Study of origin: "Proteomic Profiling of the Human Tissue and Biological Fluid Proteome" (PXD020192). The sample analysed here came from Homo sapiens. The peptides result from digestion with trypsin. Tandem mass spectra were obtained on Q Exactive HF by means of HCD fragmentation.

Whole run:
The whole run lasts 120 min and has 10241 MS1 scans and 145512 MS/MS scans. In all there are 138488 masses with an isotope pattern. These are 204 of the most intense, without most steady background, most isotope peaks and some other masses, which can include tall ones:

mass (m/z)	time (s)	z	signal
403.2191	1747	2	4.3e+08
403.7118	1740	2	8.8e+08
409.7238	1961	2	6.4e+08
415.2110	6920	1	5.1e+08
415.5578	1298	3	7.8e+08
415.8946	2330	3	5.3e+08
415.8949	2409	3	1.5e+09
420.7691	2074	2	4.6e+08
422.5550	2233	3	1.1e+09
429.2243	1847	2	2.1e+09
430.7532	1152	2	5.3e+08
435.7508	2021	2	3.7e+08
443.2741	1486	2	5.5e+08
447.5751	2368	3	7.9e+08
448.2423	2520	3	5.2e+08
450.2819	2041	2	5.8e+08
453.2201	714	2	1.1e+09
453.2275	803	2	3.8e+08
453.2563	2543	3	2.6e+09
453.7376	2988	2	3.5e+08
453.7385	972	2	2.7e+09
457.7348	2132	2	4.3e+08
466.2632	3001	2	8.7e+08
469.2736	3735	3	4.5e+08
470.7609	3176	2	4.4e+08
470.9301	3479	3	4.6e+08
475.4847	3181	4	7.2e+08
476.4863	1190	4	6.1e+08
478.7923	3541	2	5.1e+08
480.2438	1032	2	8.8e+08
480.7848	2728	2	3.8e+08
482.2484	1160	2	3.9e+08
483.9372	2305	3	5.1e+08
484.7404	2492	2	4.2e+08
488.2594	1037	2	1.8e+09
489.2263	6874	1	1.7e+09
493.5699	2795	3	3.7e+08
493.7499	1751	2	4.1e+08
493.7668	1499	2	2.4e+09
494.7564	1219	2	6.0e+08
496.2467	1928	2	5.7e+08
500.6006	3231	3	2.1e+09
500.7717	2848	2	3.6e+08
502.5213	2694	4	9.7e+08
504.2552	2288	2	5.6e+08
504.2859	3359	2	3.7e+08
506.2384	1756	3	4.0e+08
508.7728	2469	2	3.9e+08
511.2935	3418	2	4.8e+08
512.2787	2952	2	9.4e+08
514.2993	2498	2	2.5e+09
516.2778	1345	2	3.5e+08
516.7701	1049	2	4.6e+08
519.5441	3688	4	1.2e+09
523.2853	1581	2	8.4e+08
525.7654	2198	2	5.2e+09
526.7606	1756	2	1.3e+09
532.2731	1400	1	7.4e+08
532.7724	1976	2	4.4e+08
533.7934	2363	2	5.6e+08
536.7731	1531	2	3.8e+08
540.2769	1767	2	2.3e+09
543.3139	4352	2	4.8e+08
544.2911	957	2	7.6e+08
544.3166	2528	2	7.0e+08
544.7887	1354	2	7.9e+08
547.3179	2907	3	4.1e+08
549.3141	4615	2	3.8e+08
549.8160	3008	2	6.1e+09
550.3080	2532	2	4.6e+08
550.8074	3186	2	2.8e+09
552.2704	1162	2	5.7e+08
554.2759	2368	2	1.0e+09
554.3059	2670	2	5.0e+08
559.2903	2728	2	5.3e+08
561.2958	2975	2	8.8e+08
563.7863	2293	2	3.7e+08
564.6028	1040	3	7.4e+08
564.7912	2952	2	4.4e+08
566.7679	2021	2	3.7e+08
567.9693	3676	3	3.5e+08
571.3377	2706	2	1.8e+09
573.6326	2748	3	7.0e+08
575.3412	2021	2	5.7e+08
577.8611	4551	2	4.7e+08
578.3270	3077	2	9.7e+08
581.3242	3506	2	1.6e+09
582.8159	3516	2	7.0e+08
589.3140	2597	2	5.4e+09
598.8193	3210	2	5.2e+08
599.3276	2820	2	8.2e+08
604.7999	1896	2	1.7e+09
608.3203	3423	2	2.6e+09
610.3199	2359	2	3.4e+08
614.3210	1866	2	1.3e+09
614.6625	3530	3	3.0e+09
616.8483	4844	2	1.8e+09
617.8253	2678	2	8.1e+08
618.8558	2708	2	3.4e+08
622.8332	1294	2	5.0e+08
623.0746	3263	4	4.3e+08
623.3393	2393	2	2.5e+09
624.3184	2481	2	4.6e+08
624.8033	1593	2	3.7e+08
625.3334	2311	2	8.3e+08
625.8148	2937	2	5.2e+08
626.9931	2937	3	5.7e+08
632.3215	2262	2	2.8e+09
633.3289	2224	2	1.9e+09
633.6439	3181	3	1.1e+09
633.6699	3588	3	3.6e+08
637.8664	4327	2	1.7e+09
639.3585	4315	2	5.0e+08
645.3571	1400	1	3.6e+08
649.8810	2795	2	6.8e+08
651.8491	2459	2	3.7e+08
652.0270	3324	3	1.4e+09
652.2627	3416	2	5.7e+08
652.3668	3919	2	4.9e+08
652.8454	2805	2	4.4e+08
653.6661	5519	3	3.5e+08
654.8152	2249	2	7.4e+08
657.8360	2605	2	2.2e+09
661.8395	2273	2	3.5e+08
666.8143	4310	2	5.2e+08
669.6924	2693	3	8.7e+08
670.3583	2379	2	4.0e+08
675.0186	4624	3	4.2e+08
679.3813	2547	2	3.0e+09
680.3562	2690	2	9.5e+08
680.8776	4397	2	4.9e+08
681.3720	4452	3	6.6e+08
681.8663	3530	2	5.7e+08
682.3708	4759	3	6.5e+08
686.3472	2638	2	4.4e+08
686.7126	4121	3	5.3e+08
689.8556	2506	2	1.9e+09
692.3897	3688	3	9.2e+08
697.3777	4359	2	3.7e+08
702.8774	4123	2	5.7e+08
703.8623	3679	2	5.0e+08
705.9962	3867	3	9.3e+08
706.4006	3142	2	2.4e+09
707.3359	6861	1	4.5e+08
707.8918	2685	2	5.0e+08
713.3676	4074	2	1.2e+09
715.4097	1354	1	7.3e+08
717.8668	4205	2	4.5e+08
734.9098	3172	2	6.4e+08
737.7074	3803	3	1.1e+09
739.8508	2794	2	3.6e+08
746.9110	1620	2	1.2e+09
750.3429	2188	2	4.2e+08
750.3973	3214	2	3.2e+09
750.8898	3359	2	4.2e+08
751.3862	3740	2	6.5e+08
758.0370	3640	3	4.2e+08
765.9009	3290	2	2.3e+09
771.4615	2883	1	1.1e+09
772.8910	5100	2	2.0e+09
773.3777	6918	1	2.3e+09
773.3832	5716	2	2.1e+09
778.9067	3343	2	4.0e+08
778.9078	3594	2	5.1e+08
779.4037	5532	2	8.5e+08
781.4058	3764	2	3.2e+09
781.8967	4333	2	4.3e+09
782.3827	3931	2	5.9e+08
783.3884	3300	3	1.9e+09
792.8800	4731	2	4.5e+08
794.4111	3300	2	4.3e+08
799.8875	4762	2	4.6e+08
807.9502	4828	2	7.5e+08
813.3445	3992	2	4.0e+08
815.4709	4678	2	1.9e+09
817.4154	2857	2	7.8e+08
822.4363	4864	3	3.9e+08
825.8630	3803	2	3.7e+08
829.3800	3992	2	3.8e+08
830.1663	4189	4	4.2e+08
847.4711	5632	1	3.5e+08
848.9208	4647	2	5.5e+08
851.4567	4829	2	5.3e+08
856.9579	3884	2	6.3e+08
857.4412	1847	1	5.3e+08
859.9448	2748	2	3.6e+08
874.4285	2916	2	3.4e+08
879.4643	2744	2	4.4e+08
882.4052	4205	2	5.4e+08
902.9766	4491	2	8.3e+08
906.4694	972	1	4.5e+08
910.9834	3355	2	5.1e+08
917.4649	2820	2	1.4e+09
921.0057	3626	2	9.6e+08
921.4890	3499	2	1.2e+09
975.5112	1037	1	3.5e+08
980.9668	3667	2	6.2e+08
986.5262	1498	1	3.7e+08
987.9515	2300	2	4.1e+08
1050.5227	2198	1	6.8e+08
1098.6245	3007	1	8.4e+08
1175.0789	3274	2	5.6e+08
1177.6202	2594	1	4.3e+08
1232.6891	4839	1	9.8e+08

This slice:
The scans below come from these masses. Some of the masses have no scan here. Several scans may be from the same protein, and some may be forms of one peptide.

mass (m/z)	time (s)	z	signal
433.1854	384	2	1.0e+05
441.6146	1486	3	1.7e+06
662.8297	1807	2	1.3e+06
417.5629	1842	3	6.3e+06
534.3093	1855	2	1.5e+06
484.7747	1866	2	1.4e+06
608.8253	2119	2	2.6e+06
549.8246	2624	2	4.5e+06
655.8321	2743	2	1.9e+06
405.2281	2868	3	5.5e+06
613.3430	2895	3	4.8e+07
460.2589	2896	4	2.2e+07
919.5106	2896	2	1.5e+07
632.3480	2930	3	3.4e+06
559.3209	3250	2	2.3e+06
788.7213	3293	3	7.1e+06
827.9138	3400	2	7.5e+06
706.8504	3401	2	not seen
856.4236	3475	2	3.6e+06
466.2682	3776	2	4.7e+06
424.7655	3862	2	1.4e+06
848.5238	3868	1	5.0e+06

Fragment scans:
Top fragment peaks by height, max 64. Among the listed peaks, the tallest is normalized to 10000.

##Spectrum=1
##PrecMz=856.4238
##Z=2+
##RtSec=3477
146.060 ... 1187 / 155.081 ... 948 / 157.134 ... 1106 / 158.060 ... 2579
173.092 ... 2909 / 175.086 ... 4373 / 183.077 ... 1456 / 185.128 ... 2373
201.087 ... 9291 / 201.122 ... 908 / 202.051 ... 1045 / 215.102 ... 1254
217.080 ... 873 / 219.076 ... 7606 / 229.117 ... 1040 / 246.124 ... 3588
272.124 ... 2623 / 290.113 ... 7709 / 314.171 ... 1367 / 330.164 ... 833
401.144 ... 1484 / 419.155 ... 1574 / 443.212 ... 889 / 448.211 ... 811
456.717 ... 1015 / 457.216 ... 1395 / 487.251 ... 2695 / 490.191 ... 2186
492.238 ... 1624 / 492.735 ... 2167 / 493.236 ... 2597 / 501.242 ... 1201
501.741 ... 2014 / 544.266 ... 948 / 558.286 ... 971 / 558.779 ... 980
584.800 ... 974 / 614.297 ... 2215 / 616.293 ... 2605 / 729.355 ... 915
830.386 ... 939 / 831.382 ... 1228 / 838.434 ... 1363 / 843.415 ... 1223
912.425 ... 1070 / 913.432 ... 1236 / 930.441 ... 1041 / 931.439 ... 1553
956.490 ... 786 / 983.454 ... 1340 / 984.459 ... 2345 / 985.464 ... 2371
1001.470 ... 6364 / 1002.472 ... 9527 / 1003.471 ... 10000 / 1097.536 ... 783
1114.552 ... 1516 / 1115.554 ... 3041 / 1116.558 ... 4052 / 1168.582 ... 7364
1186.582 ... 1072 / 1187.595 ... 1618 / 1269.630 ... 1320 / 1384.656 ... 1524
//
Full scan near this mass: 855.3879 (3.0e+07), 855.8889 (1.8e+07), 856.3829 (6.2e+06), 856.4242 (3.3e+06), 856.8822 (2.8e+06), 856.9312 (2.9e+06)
Peptide call: VDIEAPD(+57.02)VSLEGPEGK
Probability: 0.20
Other contenders: VDIE(+57.02)APDVSLEGPEGK, probability 0.10; another sequence or form, probability 0.70
From: Neuroblast differentiation-associated protein AHNAK (AHNAK, Q09666), if the peptide is right
Interpreted peaks (top candidate): 487.251 y_5; 616.293 y_6; 544.266 y_10²⁺; 1384.656 y_13; 215.102 b_2

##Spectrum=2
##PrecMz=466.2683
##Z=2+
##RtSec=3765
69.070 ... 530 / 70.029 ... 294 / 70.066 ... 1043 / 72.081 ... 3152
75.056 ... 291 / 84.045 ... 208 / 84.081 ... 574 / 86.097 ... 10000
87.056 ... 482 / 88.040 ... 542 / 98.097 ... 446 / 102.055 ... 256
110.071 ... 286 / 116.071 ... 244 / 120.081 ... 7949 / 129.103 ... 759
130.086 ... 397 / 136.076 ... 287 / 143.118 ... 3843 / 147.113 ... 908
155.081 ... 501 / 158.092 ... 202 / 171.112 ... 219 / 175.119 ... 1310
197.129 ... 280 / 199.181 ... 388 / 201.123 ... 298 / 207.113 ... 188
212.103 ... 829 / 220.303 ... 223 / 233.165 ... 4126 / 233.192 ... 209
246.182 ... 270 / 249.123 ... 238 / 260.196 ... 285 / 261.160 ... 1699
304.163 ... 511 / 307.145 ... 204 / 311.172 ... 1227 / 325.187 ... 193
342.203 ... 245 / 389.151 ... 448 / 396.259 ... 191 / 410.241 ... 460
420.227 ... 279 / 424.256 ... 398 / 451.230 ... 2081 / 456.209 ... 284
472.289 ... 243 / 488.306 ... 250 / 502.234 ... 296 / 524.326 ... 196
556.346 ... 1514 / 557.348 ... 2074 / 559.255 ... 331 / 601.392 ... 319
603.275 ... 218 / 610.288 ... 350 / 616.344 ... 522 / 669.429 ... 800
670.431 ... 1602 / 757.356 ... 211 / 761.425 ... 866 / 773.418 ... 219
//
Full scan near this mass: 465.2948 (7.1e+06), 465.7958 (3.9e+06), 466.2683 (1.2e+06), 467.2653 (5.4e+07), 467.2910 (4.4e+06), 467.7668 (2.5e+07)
Peptide call: (+57.02)-IC(+57.02)LDILK
Probability: 0.75
Other contenders: another sequence or form, probability 0.25
From: Ubiquitin-conjugating enzyme E2 N (UBE2N, P61088) (or a close relative), if the peptide is right
Interpreted peaks: 147.113 y_1; 260.196 y_2; 488.306 y_4; 601.392 y_5; 761.425 y_6; 171.112 b_1; 559.255 b_4; 129.103 y_1-H2O; 130.086 y_1-NH3; 143.118 a_1; 342.203 internal-LDI; 389.151 internal-C(+57.02)LD; 502.234 internal-C(+57.02)LDI; 84.081 Imm-K-NH3; 86.097 Imm-L/I; 88.040 Imm-D

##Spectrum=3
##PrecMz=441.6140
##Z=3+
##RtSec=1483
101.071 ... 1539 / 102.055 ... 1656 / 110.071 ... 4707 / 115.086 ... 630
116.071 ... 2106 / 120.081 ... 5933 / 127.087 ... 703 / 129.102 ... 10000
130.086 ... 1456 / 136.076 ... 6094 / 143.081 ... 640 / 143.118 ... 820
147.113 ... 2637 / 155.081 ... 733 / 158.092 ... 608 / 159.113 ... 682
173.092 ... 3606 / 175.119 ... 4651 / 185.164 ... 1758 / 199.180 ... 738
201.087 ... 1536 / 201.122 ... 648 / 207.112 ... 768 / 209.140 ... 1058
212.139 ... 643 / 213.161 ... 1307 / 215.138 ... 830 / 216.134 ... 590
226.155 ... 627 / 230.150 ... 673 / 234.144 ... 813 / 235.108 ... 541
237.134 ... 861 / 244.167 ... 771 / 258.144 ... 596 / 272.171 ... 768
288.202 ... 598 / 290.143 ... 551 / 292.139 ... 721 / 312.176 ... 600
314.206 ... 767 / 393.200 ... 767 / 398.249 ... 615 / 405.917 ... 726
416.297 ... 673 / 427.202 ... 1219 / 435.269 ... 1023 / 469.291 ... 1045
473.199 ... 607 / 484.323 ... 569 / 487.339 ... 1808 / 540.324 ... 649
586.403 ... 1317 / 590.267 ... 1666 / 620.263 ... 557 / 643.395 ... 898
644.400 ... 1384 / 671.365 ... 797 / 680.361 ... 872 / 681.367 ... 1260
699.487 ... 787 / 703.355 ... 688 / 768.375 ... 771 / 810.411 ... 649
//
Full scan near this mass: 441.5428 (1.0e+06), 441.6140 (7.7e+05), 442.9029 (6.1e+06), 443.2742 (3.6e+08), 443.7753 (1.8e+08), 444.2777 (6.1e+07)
Peptide call: SKTHAVLVALKR
Probability: 0.99
From: Proteasome subunit alpha type-1 (PSMA1, P25786)
Interpreted peaks: 175.119 y_1; 416.297 y_3; 487.339 y_4; 586.403 y_5; 699.487 y_6; 216.134 b_2; 158.092 y_1-NH3; 110.071 Imm-H
Likely co-fragmented peptide: KDNDFIYHDR [z=3] - 290.143 y_2; 427.202 y_3; 473.199 b_4; 590.267 y_4; 620.263 b_5; 703.355 y_5

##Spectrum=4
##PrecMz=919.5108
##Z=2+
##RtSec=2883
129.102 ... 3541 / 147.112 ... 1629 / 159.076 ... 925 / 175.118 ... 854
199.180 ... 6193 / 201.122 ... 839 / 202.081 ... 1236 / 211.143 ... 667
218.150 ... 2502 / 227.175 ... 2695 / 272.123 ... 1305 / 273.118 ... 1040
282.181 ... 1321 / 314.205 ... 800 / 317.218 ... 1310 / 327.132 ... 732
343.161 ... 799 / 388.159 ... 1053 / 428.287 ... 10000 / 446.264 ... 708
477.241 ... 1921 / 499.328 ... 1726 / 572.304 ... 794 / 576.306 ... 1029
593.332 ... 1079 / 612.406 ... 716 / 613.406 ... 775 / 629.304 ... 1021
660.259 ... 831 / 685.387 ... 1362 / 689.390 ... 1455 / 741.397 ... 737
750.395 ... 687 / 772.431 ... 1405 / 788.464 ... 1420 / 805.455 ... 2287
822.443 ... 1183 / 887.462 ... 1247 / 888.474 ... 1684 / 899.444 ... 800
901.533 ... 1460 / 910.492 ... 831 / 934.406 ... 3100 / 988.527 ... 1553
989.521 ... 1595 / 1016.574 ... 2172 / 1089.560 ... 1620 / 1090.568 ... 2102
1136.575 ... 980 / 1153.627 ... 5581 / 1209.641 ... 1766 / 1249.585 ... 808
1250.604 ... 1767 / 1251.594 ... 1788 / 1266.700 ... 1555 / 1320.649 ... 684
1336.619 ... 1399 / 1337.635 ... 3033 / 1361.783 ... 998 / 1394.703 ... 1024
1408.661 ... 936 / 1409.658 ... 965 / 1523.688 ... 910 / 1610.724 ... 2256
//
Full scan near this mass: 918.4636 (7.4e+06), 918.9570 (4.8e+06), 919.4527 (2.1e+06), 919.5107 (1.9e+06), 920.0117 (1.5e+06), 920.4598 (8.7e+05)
Peptide call: LDKSQIHDIVLVGGSTR
Probability: 0.99
From: Heat shock cognate 71 kDa protein (HSPA8, P11142)
Interpreted peaks: 175.118 y_1; 477.241 y_5; 576.306 y_6; 689.390 y_7; 788.464 y_8; 901.533 y_9; 1016.574 y_10; 1153.627 y_11; 1266.700 y_12; 741.397 y_14²⁺; 805.455 y_15²⁺; 572.304 b_5; 685.387 b_6; 822.443 b_7; 1361.783 b_12; 201.122 a_2; 910.492 prec-H2O²⁺; 202.081 internal-GGS

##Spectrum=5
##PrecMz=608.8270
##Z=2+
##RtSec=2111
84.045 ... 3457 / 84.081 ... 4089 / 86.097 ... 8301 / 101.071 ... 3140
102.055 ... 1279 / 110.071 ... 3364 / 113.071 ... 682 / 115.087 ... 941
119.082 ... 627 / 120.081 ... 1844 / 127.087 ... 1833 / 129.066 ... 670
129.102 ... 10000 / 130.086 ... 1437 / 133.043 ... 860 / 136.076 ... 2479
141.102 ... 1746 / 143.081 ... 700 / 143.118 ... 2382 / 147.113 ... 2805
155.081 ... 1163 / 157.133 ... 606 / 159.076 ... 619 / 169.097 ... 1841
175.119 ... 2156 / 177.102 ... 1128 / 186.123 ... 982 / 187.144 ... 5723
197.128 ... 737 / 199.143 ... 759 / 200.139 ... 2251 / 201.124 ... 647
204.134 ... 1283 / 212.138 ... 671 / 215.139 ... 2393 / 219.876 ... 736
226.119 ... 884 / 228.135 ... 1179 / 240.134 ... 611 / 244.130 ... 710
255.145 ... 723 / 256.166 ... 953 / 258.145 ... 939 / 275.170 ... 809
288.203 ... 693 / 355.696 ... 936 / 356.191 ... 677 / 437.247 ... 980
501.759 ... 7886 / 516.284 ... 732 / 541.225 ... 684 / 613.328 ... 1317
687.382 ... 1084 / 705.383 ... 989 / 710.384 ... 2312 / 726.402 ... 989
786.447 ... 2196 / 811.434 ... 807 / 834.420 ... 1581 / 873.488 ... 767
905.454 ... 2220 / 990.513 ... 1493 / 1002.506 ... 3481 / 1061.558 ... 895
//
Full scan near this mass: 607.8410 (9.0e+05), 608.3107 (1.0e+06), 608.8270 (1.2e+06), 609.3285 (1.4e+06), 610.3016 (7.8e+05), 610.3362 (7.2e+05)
Peptide call: TLPAEQDLTTK
Probability: 0.99
From: Proteasome subunit alpha type-1 (PSMA1, P25786)
Interpreted peaks: 147.113 y_1; 705.383 y_6; 834.420 y_7; 905.454 y_8; 1002.506 y_9; 501.759 y_9²⁺; 215.139 b_2; 129.102 y_1-H2O; 130.086 y_1-NH3; 197.128 b_2-H2O; 187.144 a_2; 541.225 internal-PAEQD; 84.045 Imm-E-H2O; 84.081 Imm-K-NH3; 86.097 Imm-L/I; 101.071 Imm-Q; 102.055 Imm-E

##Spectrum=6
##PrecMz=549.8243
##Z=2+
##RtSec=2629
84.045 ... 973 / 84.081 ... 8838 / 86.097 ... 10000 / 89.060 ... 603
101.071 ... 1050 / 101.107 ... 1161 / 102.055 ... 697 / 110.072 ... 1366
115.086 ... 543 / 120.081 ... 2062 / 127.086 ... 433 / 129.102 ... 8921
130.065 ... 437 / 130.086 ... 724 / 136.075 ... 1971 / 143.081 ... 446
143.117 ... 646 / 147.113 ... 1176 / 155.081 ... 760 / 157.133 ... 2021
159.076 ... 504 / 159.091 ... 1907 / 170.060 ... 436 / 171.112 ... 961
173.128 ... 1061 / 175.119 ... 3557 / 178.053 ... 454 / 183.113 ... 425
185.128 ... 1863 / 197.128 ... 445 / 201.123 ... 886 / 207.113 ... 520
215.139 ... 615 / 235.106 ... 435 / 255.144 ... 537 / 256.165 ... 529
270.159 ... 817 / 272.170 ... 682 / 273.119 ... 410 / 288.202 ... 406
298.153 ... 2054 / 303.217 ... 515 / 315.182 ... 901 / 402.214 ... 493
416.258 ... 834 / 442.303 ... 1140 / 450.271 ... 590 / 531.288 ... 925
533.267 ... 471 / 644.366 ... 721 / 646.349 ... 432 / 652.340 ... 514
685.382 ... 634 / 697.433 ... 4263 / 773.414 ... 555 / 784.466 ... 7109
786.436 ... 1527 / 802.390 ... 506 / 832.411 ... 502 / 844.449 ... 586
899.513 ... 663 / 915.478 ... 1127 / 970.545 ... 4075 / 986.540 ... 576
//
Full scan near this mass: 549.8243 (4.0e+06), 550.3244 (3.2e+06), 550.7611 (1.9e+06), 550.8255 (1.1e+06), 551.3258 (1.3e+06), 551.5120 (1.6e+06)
Peptide call: KWSPALQIR
Probability: 0.99
From: Ubiquitin-conjugating enzyme E2 N (UBE2N, P61088) (or a close relative)
Interpreted peaks: 175.119 y_1; 288.202 y_2; 416.258 y_3; 697.433 y_6; 784.466 y_7; 970.545 y_8; 315.182 b_2; 402.214 b_3; 298.153 b_2-NH3; 101.107 a_1; 84.045 Imm-Q-NH3; 84.081 Imm-K-NH3; 86.097 Imm-L/I; 101.071 Imm-Q; 159.091 Imm-W

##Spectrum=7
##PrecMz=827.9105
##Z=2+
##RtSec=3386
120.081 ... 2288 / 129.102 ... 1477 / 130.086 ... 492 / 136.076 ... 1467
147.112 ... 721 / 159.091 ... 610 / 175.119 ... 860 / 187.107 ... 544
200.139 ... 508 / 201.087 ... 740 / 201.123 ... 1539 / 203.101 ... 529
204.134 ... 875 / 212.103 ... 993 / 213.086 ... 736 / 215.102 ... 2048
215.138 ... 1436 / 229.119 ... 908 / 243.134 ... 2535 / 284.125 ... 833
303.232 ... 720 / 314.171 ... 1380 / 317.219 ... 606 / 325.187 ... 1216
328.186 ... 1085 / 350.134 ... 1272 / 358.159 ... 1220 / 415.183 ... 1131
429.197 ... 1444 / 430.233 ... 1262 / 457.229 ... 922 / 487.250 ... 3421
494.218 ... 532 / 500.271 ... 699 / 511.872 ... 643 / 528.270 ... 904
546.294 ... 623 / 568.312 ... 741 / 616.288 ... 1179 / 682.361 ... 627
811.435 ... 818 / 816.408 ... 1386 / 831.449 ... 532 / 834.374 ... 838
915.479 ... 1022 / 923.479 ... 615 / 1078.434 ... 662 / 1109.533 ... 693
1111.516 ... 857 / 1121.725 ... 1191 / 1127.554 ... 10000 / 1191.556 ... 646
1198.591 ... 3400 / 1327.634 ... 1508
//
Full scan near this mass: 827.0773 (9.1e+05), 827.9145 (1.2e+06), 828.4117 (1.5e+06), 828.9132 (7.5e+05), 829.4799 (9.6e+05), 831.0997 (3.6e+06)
Peptide call: VDIEAPDVSLEGPEGK
Probability: 0.99
From: Neuroblast differentiation-associated protein AHNAK (AHNAK, Q09666)
Interpreted peaks: 147.112 y_1; 204.134 y_2; 430.233 y_4; 487.250 y_5; 616.288 y_6; 816.408 y_8; 915.479 y_9; 1127.554 y_11; 1198.591 y_12; 1327.634 y_13; 215.102 b_2; 328.186 b_3; 457.229 b_4; 528.270 b_5; 129.102 y_1-H2O; 130.086 y_1-NH3; 187.107 a_2; 500.271 a_5; 201.087 internal-EA; 201.123 internal-SL; 213.086 internal-PD; 215.138 internal-IE-CO; 229.119 internal-DI; 243.134 internal-IE; 284.125 internal-APD; 314.171 internal-IEA; 358.159 internal-DIE; 429.197 internal-DIEA

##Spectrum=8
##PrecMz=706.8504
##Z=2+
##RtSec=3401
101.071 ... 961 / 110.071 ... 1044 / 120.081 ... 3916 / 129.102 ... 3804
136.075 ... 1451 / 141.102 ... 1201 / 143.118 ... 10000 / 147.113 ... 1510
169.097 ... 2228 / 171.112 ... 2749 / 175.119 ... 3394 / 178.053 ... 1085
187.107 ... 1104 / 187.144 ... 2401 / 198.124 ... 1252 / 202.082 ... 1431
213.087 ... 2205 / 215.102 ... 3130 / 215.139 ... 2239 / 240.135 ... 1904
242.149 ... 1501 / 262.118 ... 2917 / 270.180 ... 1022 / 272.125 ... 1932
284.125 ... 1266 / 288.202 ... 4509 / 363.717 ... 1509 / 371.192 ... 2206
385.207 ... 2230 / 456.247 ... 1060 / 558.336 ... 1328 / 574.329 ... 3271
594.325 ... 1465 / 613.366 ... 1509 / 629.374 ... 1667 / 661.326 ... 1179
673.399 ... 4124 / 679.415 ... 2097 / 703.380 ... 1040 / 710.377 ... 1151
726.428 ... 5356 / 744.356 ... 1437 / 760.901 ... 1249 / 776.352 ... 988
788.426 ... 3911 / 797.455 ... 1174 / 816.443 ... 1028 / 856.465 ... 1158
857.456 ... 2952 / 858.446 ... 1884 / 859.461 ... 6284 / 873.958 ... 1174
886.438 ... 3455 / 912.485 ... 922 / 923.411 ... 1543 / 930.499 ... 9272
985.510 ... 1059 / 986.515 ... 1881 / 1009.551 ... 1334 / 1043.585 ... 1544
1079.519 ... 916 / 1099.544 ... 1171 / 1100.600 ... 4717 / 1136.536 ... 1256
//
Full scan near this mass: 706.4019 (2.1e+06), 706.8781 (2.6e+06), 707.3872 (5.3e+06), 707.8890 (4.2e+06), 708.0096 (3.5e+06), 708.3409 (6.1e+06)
Peptide call: APAC(+57.02)SPEAAAAQLR
Probability: 0.90
From: F-BAR domain only protein 1 (FCHO1, O14526)
Interpreted peaks: 175.119 y_1; 288.202 y_2; 558.336 y_5; 629.374 y_6; 169.097 b_2; 240.135 b_3; 141.102 a_2; 101.071 Imm-Q

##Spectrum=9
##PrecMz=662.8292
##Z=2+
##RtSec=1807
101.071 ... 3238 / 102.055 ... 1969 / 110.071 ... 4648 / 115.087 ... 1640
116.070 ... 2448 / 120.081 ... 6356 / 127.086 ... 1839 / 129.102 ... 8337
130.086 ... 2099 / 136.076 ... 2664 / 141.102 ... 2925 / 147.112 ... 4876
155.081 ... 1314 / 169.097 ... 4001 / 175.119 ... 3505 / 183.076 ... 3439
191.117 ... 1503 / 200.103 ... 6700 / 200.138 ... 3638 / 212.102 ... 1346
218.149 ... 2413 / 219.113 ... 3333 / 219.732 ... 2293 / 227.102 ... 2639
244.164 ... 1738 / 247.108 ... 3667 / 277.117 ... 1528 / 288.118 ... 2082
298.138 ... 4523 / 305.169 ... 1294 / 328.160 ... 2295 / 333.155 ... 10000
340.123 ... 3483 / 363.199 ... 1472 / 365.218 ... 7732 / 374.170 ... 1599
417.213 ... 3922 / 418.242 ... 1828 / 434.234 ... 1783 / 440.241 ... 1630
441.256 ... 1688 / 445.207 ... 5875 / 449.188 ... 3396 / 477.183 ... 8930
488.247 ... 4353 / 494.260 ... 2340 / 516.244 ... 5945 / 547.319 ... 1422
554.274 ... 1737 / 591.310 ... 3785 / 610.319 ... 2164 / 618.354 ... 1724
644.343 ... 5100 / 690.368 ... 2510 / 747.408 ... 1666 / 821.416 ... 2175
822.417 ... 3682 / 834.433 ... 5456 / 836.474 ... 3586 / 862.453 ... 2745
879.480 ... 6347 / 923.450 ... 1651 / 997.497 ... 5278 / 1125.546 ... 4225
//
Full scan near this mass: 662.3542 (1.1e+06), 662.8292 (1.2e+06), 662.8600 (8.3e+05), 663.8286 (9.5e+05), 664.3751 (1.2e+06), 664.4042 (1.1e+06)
Peptide call: AQQYSEALASTR
Probability: 0.99
From: Golgi-associated plant pathogenesis-related protein 1 (GLIPR2, Q9H4G4)
Interpreted peaks: 175.119 y_1; 363.199 y_3; 434.234 y_4; 547.319 y_5; 618.354 y_6; 747.408 y_7; 834.433 y_8; 997.497 y_9; 1125.546 y_10; 200.103 b_2; 328.160 b_3; 417.213 y_4-NH3; 554.274 y_10-H2O²⁺; 183.076 b_2-NH3; 288.118 internal-SEA; 101.071 Imm-Q; 102.055 Imm-E; 136.076 Imm-Y

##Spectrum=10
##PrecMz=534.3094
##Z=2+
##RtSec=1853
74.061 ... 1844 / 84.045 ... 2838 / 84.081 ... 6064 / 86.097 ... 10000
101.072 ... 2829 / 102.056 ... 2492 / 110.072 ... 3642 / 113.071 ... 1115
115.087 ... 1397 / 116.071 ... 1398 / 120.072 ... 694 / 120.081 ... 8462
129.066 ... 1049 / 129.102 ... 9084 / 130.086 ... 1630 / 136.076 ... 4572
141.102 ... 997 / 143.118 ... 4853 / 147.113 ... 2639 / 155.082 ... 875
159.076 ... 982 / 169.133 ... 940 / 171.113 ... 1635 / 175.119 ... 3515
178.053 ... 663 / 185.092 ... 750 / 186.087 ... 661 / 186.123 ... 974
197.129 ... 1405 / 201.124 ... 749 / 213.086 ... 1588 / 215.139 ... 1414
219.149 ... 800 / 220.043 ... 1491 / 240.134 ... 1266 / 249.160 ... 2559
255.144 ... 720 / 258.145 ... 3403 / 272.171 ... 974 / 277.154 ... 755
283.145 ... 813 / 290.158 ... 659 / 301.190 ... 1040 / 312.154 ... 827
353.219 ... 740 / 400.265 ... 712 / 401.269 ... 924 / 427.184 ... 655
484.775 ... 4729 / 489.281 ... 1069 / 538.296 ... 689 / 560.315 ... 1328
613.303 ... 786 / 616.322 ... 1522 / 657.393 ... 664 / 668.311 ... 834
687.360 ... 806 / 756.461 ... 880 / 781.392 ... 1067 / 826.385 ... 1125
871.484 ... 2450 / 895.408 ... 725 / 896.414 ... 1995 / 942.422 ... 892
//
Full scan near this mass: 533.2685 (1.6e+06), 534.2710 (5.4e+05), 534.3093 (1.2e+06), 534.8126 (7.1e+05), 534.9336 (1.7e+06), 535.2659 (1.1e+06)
Peptide call: VPDVDIKGPK
Probability: 0.99
From: Neuroblast differentiation-associated protein AHNAK (AHNAK, Q09666)
Interpreted peaks: 147.113 y_1; 301.190 y_3; 657.393 y_6; 756.461 y_7; 871.484 y_8; 484.775 y_9²⁺; 197.129 b_2; 312.154 b_3; 129.102 y_1-H2O; 130.086 y_1-NH3; 169.133 a_2; 427.184 internal-PDVD; 84.081 Imm-K-NH3; 86.097 Imm-L/I

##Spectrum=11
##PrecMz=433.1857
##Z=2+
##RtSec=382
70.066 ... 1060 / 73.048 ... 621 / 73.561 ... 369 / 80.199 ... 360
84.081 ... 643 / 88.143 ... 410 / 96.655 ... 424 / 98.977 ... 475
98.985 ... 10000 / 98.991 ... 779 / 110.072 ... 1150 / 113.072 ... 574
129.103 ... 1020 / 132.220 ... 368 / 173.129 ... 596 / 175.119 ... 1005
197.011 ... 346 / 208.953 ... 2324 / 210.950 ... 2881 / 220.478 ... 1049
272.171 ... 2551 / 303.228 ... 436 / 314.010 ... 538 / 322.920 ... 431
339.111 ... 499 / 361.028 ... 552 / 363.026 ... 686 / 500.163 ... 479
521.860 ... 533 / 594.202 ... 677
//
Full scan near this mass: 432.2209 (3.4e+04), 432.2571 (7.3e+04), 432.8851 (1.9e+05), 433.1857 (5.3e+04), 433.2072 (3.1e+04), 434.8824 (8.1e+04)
Peptide call: unassigned

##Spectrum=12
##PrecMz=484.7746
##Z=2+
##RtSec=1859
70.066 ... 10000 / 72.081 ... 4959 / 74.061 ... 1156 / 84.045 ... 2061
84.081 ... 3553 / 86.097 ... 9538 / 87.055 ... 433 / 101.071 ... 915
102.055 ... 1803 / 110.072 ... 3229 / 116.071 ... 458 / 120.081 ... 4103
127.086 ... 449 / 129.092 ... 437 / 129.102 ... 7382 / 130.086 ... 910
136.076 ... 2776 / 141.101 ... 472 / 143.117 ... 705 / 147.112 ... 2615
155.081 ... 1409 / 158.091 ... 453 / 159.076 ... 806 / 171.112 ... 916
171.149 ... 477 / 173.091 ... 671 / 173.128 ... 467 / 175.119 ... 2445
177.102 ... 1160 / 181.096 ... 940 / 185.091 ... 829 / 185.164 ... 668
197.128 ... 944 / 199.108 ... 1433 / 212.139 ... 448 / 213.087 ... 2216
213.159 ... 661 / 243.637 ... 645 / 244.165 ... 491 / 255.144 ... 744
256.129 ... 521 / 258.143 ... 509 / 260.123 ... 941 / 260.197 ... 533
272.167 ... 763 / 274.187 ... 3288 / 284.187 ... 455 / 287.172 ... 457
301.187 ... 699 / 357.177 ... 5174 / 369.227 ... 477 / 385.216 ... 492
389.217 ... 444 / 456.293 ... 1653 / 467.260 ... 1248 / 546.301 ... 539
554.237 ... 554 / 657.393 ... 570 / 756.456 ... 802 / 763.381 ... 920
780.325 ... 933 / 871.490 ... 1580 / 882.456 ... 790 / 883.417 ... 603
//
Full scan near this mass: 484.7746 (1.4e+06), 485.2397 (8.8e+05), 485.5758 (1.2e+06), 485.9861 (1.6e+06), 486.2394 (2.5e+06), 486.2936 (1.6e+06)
Relative to scan 10, the neutral mass is about 99.07 Da lighter. Recurring here: scan 10's y_1, y_3, y_6, y_7 and y_8. Shifted by that mass: that scan's b_3 to 213.087 (b_2 here).
Peptide call: PDVDIKGPK
Probability: 0.80
Other contenders: another sequence or form, probability 0.20
From: Neuroblast differentiation-associated protein AHNAK (AHNAK, Q09666), if the peptide is right
Interpreted peaks: 147.112 y_1; 244.165 y_2; 301.187 y_3; 657.393 y_6; 756.456 y_7; 871.490 y_8; 213.087 b_2; 129.102 y_1-H2O; 130.086 y_1-NH3; 185.091 a_2; 70.066 Imm-P; 72.081 Imm-V; 84.081 Imm-K-NH3; 86.097 Imm-L/I

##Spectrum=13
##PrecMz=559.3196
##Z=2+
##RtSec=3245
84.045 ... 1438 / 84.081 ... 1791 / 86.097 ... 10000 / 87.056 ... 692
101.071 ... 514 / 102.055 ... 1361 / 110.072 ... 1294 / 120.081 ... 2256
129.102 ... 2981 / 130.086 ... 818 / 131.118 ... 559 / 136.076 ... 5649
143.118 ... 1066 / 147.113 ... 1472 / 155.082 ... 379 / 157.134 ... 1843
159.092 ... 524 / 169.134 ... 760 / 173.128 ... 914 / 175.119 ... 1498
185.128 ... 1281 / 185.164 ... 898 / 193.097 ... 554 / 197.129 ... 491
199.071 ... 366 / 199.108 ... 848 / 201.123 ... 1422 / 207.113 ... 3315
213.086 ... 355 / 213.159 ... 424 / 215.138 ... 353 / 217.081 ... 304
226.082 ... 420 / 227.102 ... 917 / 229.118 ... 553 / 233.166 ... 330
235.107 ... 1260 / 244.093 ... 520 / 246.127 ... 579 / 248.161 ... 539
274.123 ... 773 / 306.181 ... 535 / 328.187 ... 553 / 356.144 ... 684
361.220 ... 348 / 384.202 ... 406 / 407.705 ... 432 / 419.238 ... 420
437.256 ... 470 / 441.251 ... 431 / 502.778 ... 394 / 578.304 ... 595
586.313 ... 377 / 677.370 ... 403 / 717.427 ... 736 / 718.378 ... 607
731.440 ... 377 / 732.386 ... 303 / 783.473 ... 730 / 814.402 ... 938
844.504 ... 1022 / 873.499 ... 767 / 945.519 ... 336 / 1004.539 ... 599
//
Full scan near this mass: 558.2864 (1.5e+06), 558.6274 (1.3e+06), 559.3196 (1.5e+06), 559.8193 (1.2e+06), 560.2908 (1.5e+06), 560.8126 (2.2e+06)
Peptide call: IC(+57.02)LDILKDK
Probability: 0.98
From: Ubiquitin-conjugating enzyme E2 N (UBE2N, P61088)
Interpreted peaks: 147.113 y_1; 731.440 y_6; 844.504 y_7; 1004.539 y_8; 502.778 y_8²⁺; 274.123 b_2; 129.102 y_1-H2O; 130.086 y_1-NH3; 246.127 a_2; 84.081 Imm-K-NH3; 86.097 Imm-L/I

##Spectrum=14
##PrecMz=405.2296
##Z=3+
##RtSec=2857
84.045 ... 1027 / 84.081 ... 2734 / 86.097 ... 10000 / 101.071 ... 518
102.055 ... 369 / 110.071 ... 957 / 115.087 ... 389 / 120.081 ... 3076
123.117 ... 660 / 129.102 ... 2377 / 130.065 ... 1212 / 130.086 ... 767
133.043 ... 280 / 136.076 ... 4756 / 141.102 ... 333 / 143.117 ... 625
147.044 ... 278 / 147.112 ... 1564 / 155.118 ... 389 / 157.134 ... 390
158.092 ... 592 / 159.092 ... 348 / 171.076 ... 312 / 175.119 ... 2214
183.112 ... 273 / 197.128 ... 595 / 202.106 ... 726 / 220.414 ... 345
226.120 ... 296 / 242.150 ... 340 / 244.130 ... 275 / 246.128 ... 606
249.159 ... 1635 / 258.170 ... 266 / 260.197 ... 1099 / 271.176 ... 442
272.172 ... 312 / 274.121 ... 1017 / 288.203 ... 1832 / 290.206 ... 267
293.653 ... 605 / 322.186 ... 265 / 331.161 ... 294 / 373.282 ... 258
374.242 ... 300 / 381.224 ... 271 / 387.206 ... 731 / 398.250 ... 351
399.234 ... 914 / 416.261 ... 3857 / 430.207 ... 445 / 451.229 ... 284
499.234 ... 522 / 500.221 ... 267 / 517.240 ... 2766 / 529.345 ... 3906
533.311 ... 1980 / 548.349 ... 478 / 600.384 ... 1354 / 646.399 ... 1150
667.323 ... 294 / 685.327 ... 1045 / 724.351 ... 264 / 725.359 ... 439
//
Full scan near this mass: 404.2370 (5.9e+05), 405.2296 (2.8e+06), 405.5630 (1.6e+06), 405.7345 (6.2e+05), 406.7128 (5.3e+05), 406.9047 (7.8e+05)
Compared with scan 6, this peptide measures about 115.03 Da heavier. Recurring here: scan 6's y_1, y_2 and y_3. Shifted by that mass: that scan's b_2 to 430.207 (b_3 here), b_3 to 517.240 (b_4 here).
Peptide call: DKWSPALQIR
Probability: 0.99
From: Ubiquitin-conjugating enzyme E2 N (UBE2N, P61088) (or a close relative)
Interpreted peaks: 175.119 y_1; 288.203 y_2; 416.261 y_3; 529.345 y_4; 600.384 y_5; 244.130 b_2; 430.207 b_3; 517.240 b_4; 685.327 b_6; 158.092 y_1-NH3; 271.176 y_2-NH3; 398.250 y_3-H2O; 399.234 y_3-NH3; 226.120 b_2-H2O; 499.234 b_4-H2O; 667.323 b_6-H2O; 242.150 internal-LQ; 274.121 internal-WS; 84.045 Imm-Q-NH3; 84.081 Imm-K-NH3; 86.097 Imm-L/I; 101.071 Imm-Q; 159.092 Imm-W

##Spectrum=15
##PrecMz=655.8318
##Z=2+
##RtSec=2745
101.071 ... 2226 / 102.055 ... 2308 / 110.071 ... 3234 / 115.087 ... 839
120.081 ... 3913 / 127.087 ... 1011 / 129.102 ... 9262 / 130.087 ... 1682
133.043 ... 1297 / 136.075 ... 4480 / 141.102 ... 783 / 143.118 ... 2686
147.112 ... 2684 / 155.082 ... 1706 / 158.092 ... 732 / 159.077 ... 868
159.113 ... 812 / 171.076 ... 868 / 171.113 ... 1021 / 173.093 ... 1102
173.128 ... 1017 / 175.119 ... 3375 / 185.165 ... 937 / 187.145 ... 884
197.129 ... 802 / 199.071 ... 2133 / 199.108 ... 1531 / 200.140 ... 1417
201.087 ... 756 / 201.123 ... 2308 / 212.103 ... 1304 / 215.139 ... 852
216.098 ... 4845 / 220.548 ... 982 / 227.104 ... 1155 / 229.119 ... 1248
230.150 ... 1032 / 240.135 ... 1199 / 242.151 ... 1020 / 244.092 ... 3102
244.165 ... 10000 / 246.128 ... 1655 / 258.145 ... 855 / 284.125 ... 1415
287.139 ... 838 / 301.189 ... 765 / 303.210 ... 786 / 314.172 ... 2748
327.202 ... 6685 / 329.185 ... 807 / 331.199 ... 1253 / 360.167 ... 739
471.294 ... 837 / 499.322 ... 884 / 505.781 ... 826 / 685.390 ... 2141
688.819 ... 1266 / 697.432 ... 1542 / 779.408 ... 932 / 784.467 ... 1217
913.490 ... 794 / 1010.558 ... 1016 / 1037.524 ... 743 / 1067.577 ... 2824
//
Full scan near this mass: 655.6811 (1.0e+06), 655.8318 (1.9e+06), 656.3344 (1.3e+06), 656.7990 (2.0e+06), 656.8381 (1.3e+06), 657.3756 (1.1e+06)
Peptide call: (+57.02)-GEGPEVDVNLPK
Probability: 0.65
Other contenders: GE(+57.02)GPEVDVNLPK, probability 0.10; another sequence or form, probability 0.25
From: Neuroblast differentiation-associated protein AHNAK (AHNAK, Q09666), if the peptide is right
Interpreted peaks (top candidate): 147.112 y_1; 244.165 y_2; 471.294 y_4; 685.390 y_6; 784.467 y_7; 913.490 y_8; 1010.558 y_9; 505.781 y_9²⁺; 1067.577 y_10; 244.092 b_2; 129.102 y_1-H2O; 130.087 y_1-NH3; 216.098 a_2; 284.125 internal-EGP; 314.172 internal-VDV; 327.202 internal-VNL; 102.055 Imm-E

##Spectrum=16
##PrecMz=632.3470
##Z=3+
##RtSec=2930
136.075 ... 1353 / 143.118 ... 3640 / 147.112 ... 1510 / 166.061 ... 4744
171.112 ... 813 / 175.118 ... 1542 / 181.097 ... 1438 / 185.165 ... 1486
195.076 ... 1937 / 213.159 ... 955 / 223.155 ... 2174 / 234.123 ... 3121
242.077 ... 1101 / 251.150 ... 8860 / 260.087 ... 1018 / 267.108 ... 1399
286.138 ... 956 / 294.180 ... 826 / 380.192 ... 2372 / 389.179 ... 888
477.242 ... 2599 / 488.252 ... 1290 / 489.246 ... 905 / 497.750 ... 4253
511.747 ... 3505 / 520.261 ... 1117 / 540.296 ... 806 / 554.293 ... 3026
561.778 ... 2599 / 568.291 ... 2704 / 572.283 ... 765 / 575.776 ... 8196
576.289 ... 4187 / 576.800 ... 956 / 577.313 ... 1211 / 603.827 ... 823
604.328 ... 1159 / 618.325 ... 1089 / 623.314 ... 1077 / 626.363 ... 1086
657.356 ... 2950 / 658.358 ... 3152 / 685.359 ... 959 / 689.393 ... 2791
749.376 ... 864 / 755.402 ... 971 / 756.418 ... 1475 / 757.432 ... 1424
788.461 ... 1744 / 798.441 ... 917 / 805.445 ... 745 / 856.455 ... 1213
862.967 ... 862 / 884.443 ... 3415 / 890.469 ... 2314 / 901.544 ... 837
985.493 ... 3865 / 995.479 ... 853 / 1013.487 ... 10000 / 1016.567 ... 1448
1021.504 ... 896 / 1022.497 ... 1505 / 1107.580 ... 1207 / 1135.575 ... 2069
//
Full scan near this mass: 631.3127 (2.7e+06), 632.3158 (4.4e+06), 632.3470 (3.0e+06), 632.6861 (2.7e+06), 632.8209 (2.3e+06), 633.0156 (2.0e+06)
Relative to scan 4, this peptide measures about 57.01 Da heavier. Shared peaks include scan 4's y_1, y_5, y_7, y_8, y_9, y_10 and y_15²⁺.
Peptide call: (+57.02)-LDKSQIHDIVLVGGSTR
Probability: 0.80
Other contenders: another sequence or form, probability 0.20
From: Heat shock cognate 71 kDa protein (HSPA8, P11142), if the peptide is right
Interpreted peaks: 175.118 y_1; 477.242 y_5; 689.393 y_7; 788.461 y_8; 901.544 y_9; 1016.567 y_10; 577.313 y_11²⁺; 805.445 y_15²⁺; 862.967 y_16²⁺; 171.112 b_1; 286.138 b_2; 497.750 b_8²⁺; 1107.580 b_9; 554.293 b_9²⁺; 603.827 b_10²⁺; 143.118 a_1; 604.328 b_10²⁺ 13C

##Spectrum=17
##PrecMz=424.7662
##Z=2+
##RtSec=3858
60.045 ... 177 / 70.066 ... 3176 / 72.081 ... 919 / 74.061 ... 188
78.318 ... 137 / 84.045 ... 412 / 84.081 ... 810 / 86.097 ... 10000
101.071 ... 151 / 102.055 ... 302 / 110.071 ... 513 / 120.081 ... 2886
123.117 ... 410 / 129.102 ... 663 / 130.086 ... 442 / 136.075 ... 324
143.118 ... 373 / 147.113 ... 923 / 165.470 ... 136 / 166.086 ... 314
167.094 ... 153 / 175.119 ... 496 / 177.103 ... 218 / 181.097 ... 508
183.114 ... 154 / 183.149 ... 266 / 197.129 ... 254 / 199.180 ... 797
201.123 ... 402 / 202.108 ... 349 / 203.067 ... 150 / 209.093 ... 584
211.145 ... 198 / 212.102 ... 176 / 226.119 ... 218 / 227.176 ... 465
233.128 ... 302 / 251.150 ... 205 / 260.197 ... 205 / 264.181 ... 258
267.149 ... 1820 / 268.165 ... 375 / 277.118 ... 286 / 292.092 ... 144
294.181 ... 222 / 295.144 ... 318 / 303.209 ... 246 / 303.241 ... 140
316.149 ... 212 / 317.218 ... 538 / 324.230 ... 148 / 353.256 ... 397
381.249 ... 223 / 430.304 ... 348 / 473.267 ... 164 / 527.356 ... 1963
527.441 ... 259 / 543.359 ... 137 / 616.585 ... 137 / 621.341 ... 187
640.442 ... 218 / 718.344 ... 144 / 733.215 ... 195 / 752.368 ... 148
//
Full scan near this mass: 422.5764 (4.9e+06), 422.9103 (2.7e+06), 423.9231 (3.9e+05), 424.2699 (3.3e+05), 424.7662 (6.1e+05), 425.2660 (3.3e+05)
Peptide call: (-17.03)-QPLPLGIK
Probability: 0.90
Other contenders: (-17.03)-QPLPLGLK, probability 0.05
From: Paralemmin-1 (PALM, O75781) (or a close relative)
Interpreted peaks (top candidate): 147.113 y_1; 260.197 y_2; 317.218 y_3; 430.304 y_4; 527.356 y_5; 264.181 y_5²⁺; 640.442 y_6; 209.093 b_2; 129.102 y_1-H2O; 130.086 y_1-NH3; 84.045 a_1; 181.097 a_2; 294.181 a_3; 183.149 internal-PL-CO; 211.145 internal-PL; 268.165 internal-PLG; 324.230 internal-LPL; 381.249 internal-LPLG; 70.066 Imm-P; 84.081 Imm-K-NH3; 86.097 Imm-L/I; 101.071 Imm-Q

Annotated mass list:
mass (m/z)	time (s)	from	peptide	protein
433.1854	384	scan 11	unknown	-
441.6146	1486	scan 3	SKTHAVLVALKR	PSMA1
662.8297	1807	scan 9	AQQYSEALASTR	GLIPR2
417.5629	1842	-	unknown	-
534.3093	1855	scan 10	VPDVDIKGPK	AHNAK
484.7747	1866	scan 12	PDVDIKGPK (uncertain)	AHNAK, if the peptide is right
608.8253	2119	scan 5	TLPAEQDLTTK	PSMA1
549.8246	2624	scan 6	KWSPALQIR	UBE2N (or a close relative)
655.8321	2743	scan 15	(+57.02)-GEGPEVDVNLPK (uncertain)	AHNAK, if the peptide is right
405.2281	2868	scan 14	DKWSPALQIR	UBE2N (or a close relative)
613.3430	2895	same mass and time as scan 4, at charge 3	LDKSQIHDIVLVGGSTR	HSPA8
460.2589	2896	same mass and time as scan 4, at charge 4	LDKSQIHDIVLVGGSTR	HSPA8
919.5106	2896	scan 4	LDKSQIHDIVLVGGSTR	HSPA8
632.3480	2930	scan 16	(+57.02)-LDKSQIHDIVLVGGSTR (uncertain)	HSPA8, if the peptide is right
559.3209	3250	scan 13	IC(+57.02)LDILKDK	UBE2N
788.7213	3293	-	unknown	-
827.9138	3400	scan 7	VDIEAPDVSLEGPEGK	AHNAK
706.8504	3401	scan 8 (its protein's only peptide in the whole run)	APAC(+57.02)SPEAAAAQLR	FCHO1 (rests on one peptide)
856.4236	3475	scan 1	VDIEAPD(+57.02)VSLEGPEGK (only a guess)	AHNAK, if the peptide is right
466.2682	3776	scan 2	(+57.02)-IC(+57.02)LDILK (uncertain)	UBE2N (or a close relative), if the peptide is right
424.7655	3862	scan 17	(-17.03)-QPLPLGIK	PALM (or a close relative)
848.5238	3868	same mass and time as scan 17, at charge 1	(-17.03)-QPLPLGIK	PALM (or a close relative)

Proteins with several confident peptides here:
- Scans 3 and 5: 2 peptides of Proteasome subunit alpha type-1 (PSMA1, P25786). These scans cover residues 40-51 and 198-208 of its 263 residues.
- Scans 6, 13 and 14: 3 peptides of Ubiquitin-conjugating enzyme E2 N (UBE2N, P61088). These scans cover residues 86-102 of its 152 residues. 2 of the peptides could also come from a close relative. Scan 2 may belong here too.
- Scans 7 and 10: 2 peptides of Neuroblast differentiation-associated protein AHNAK (AHNAK, Q09666). These scans cover residues 1162-1177 and 1354-1363 of its 5890 residues. Scans 1, 12 and 15 may belong here too.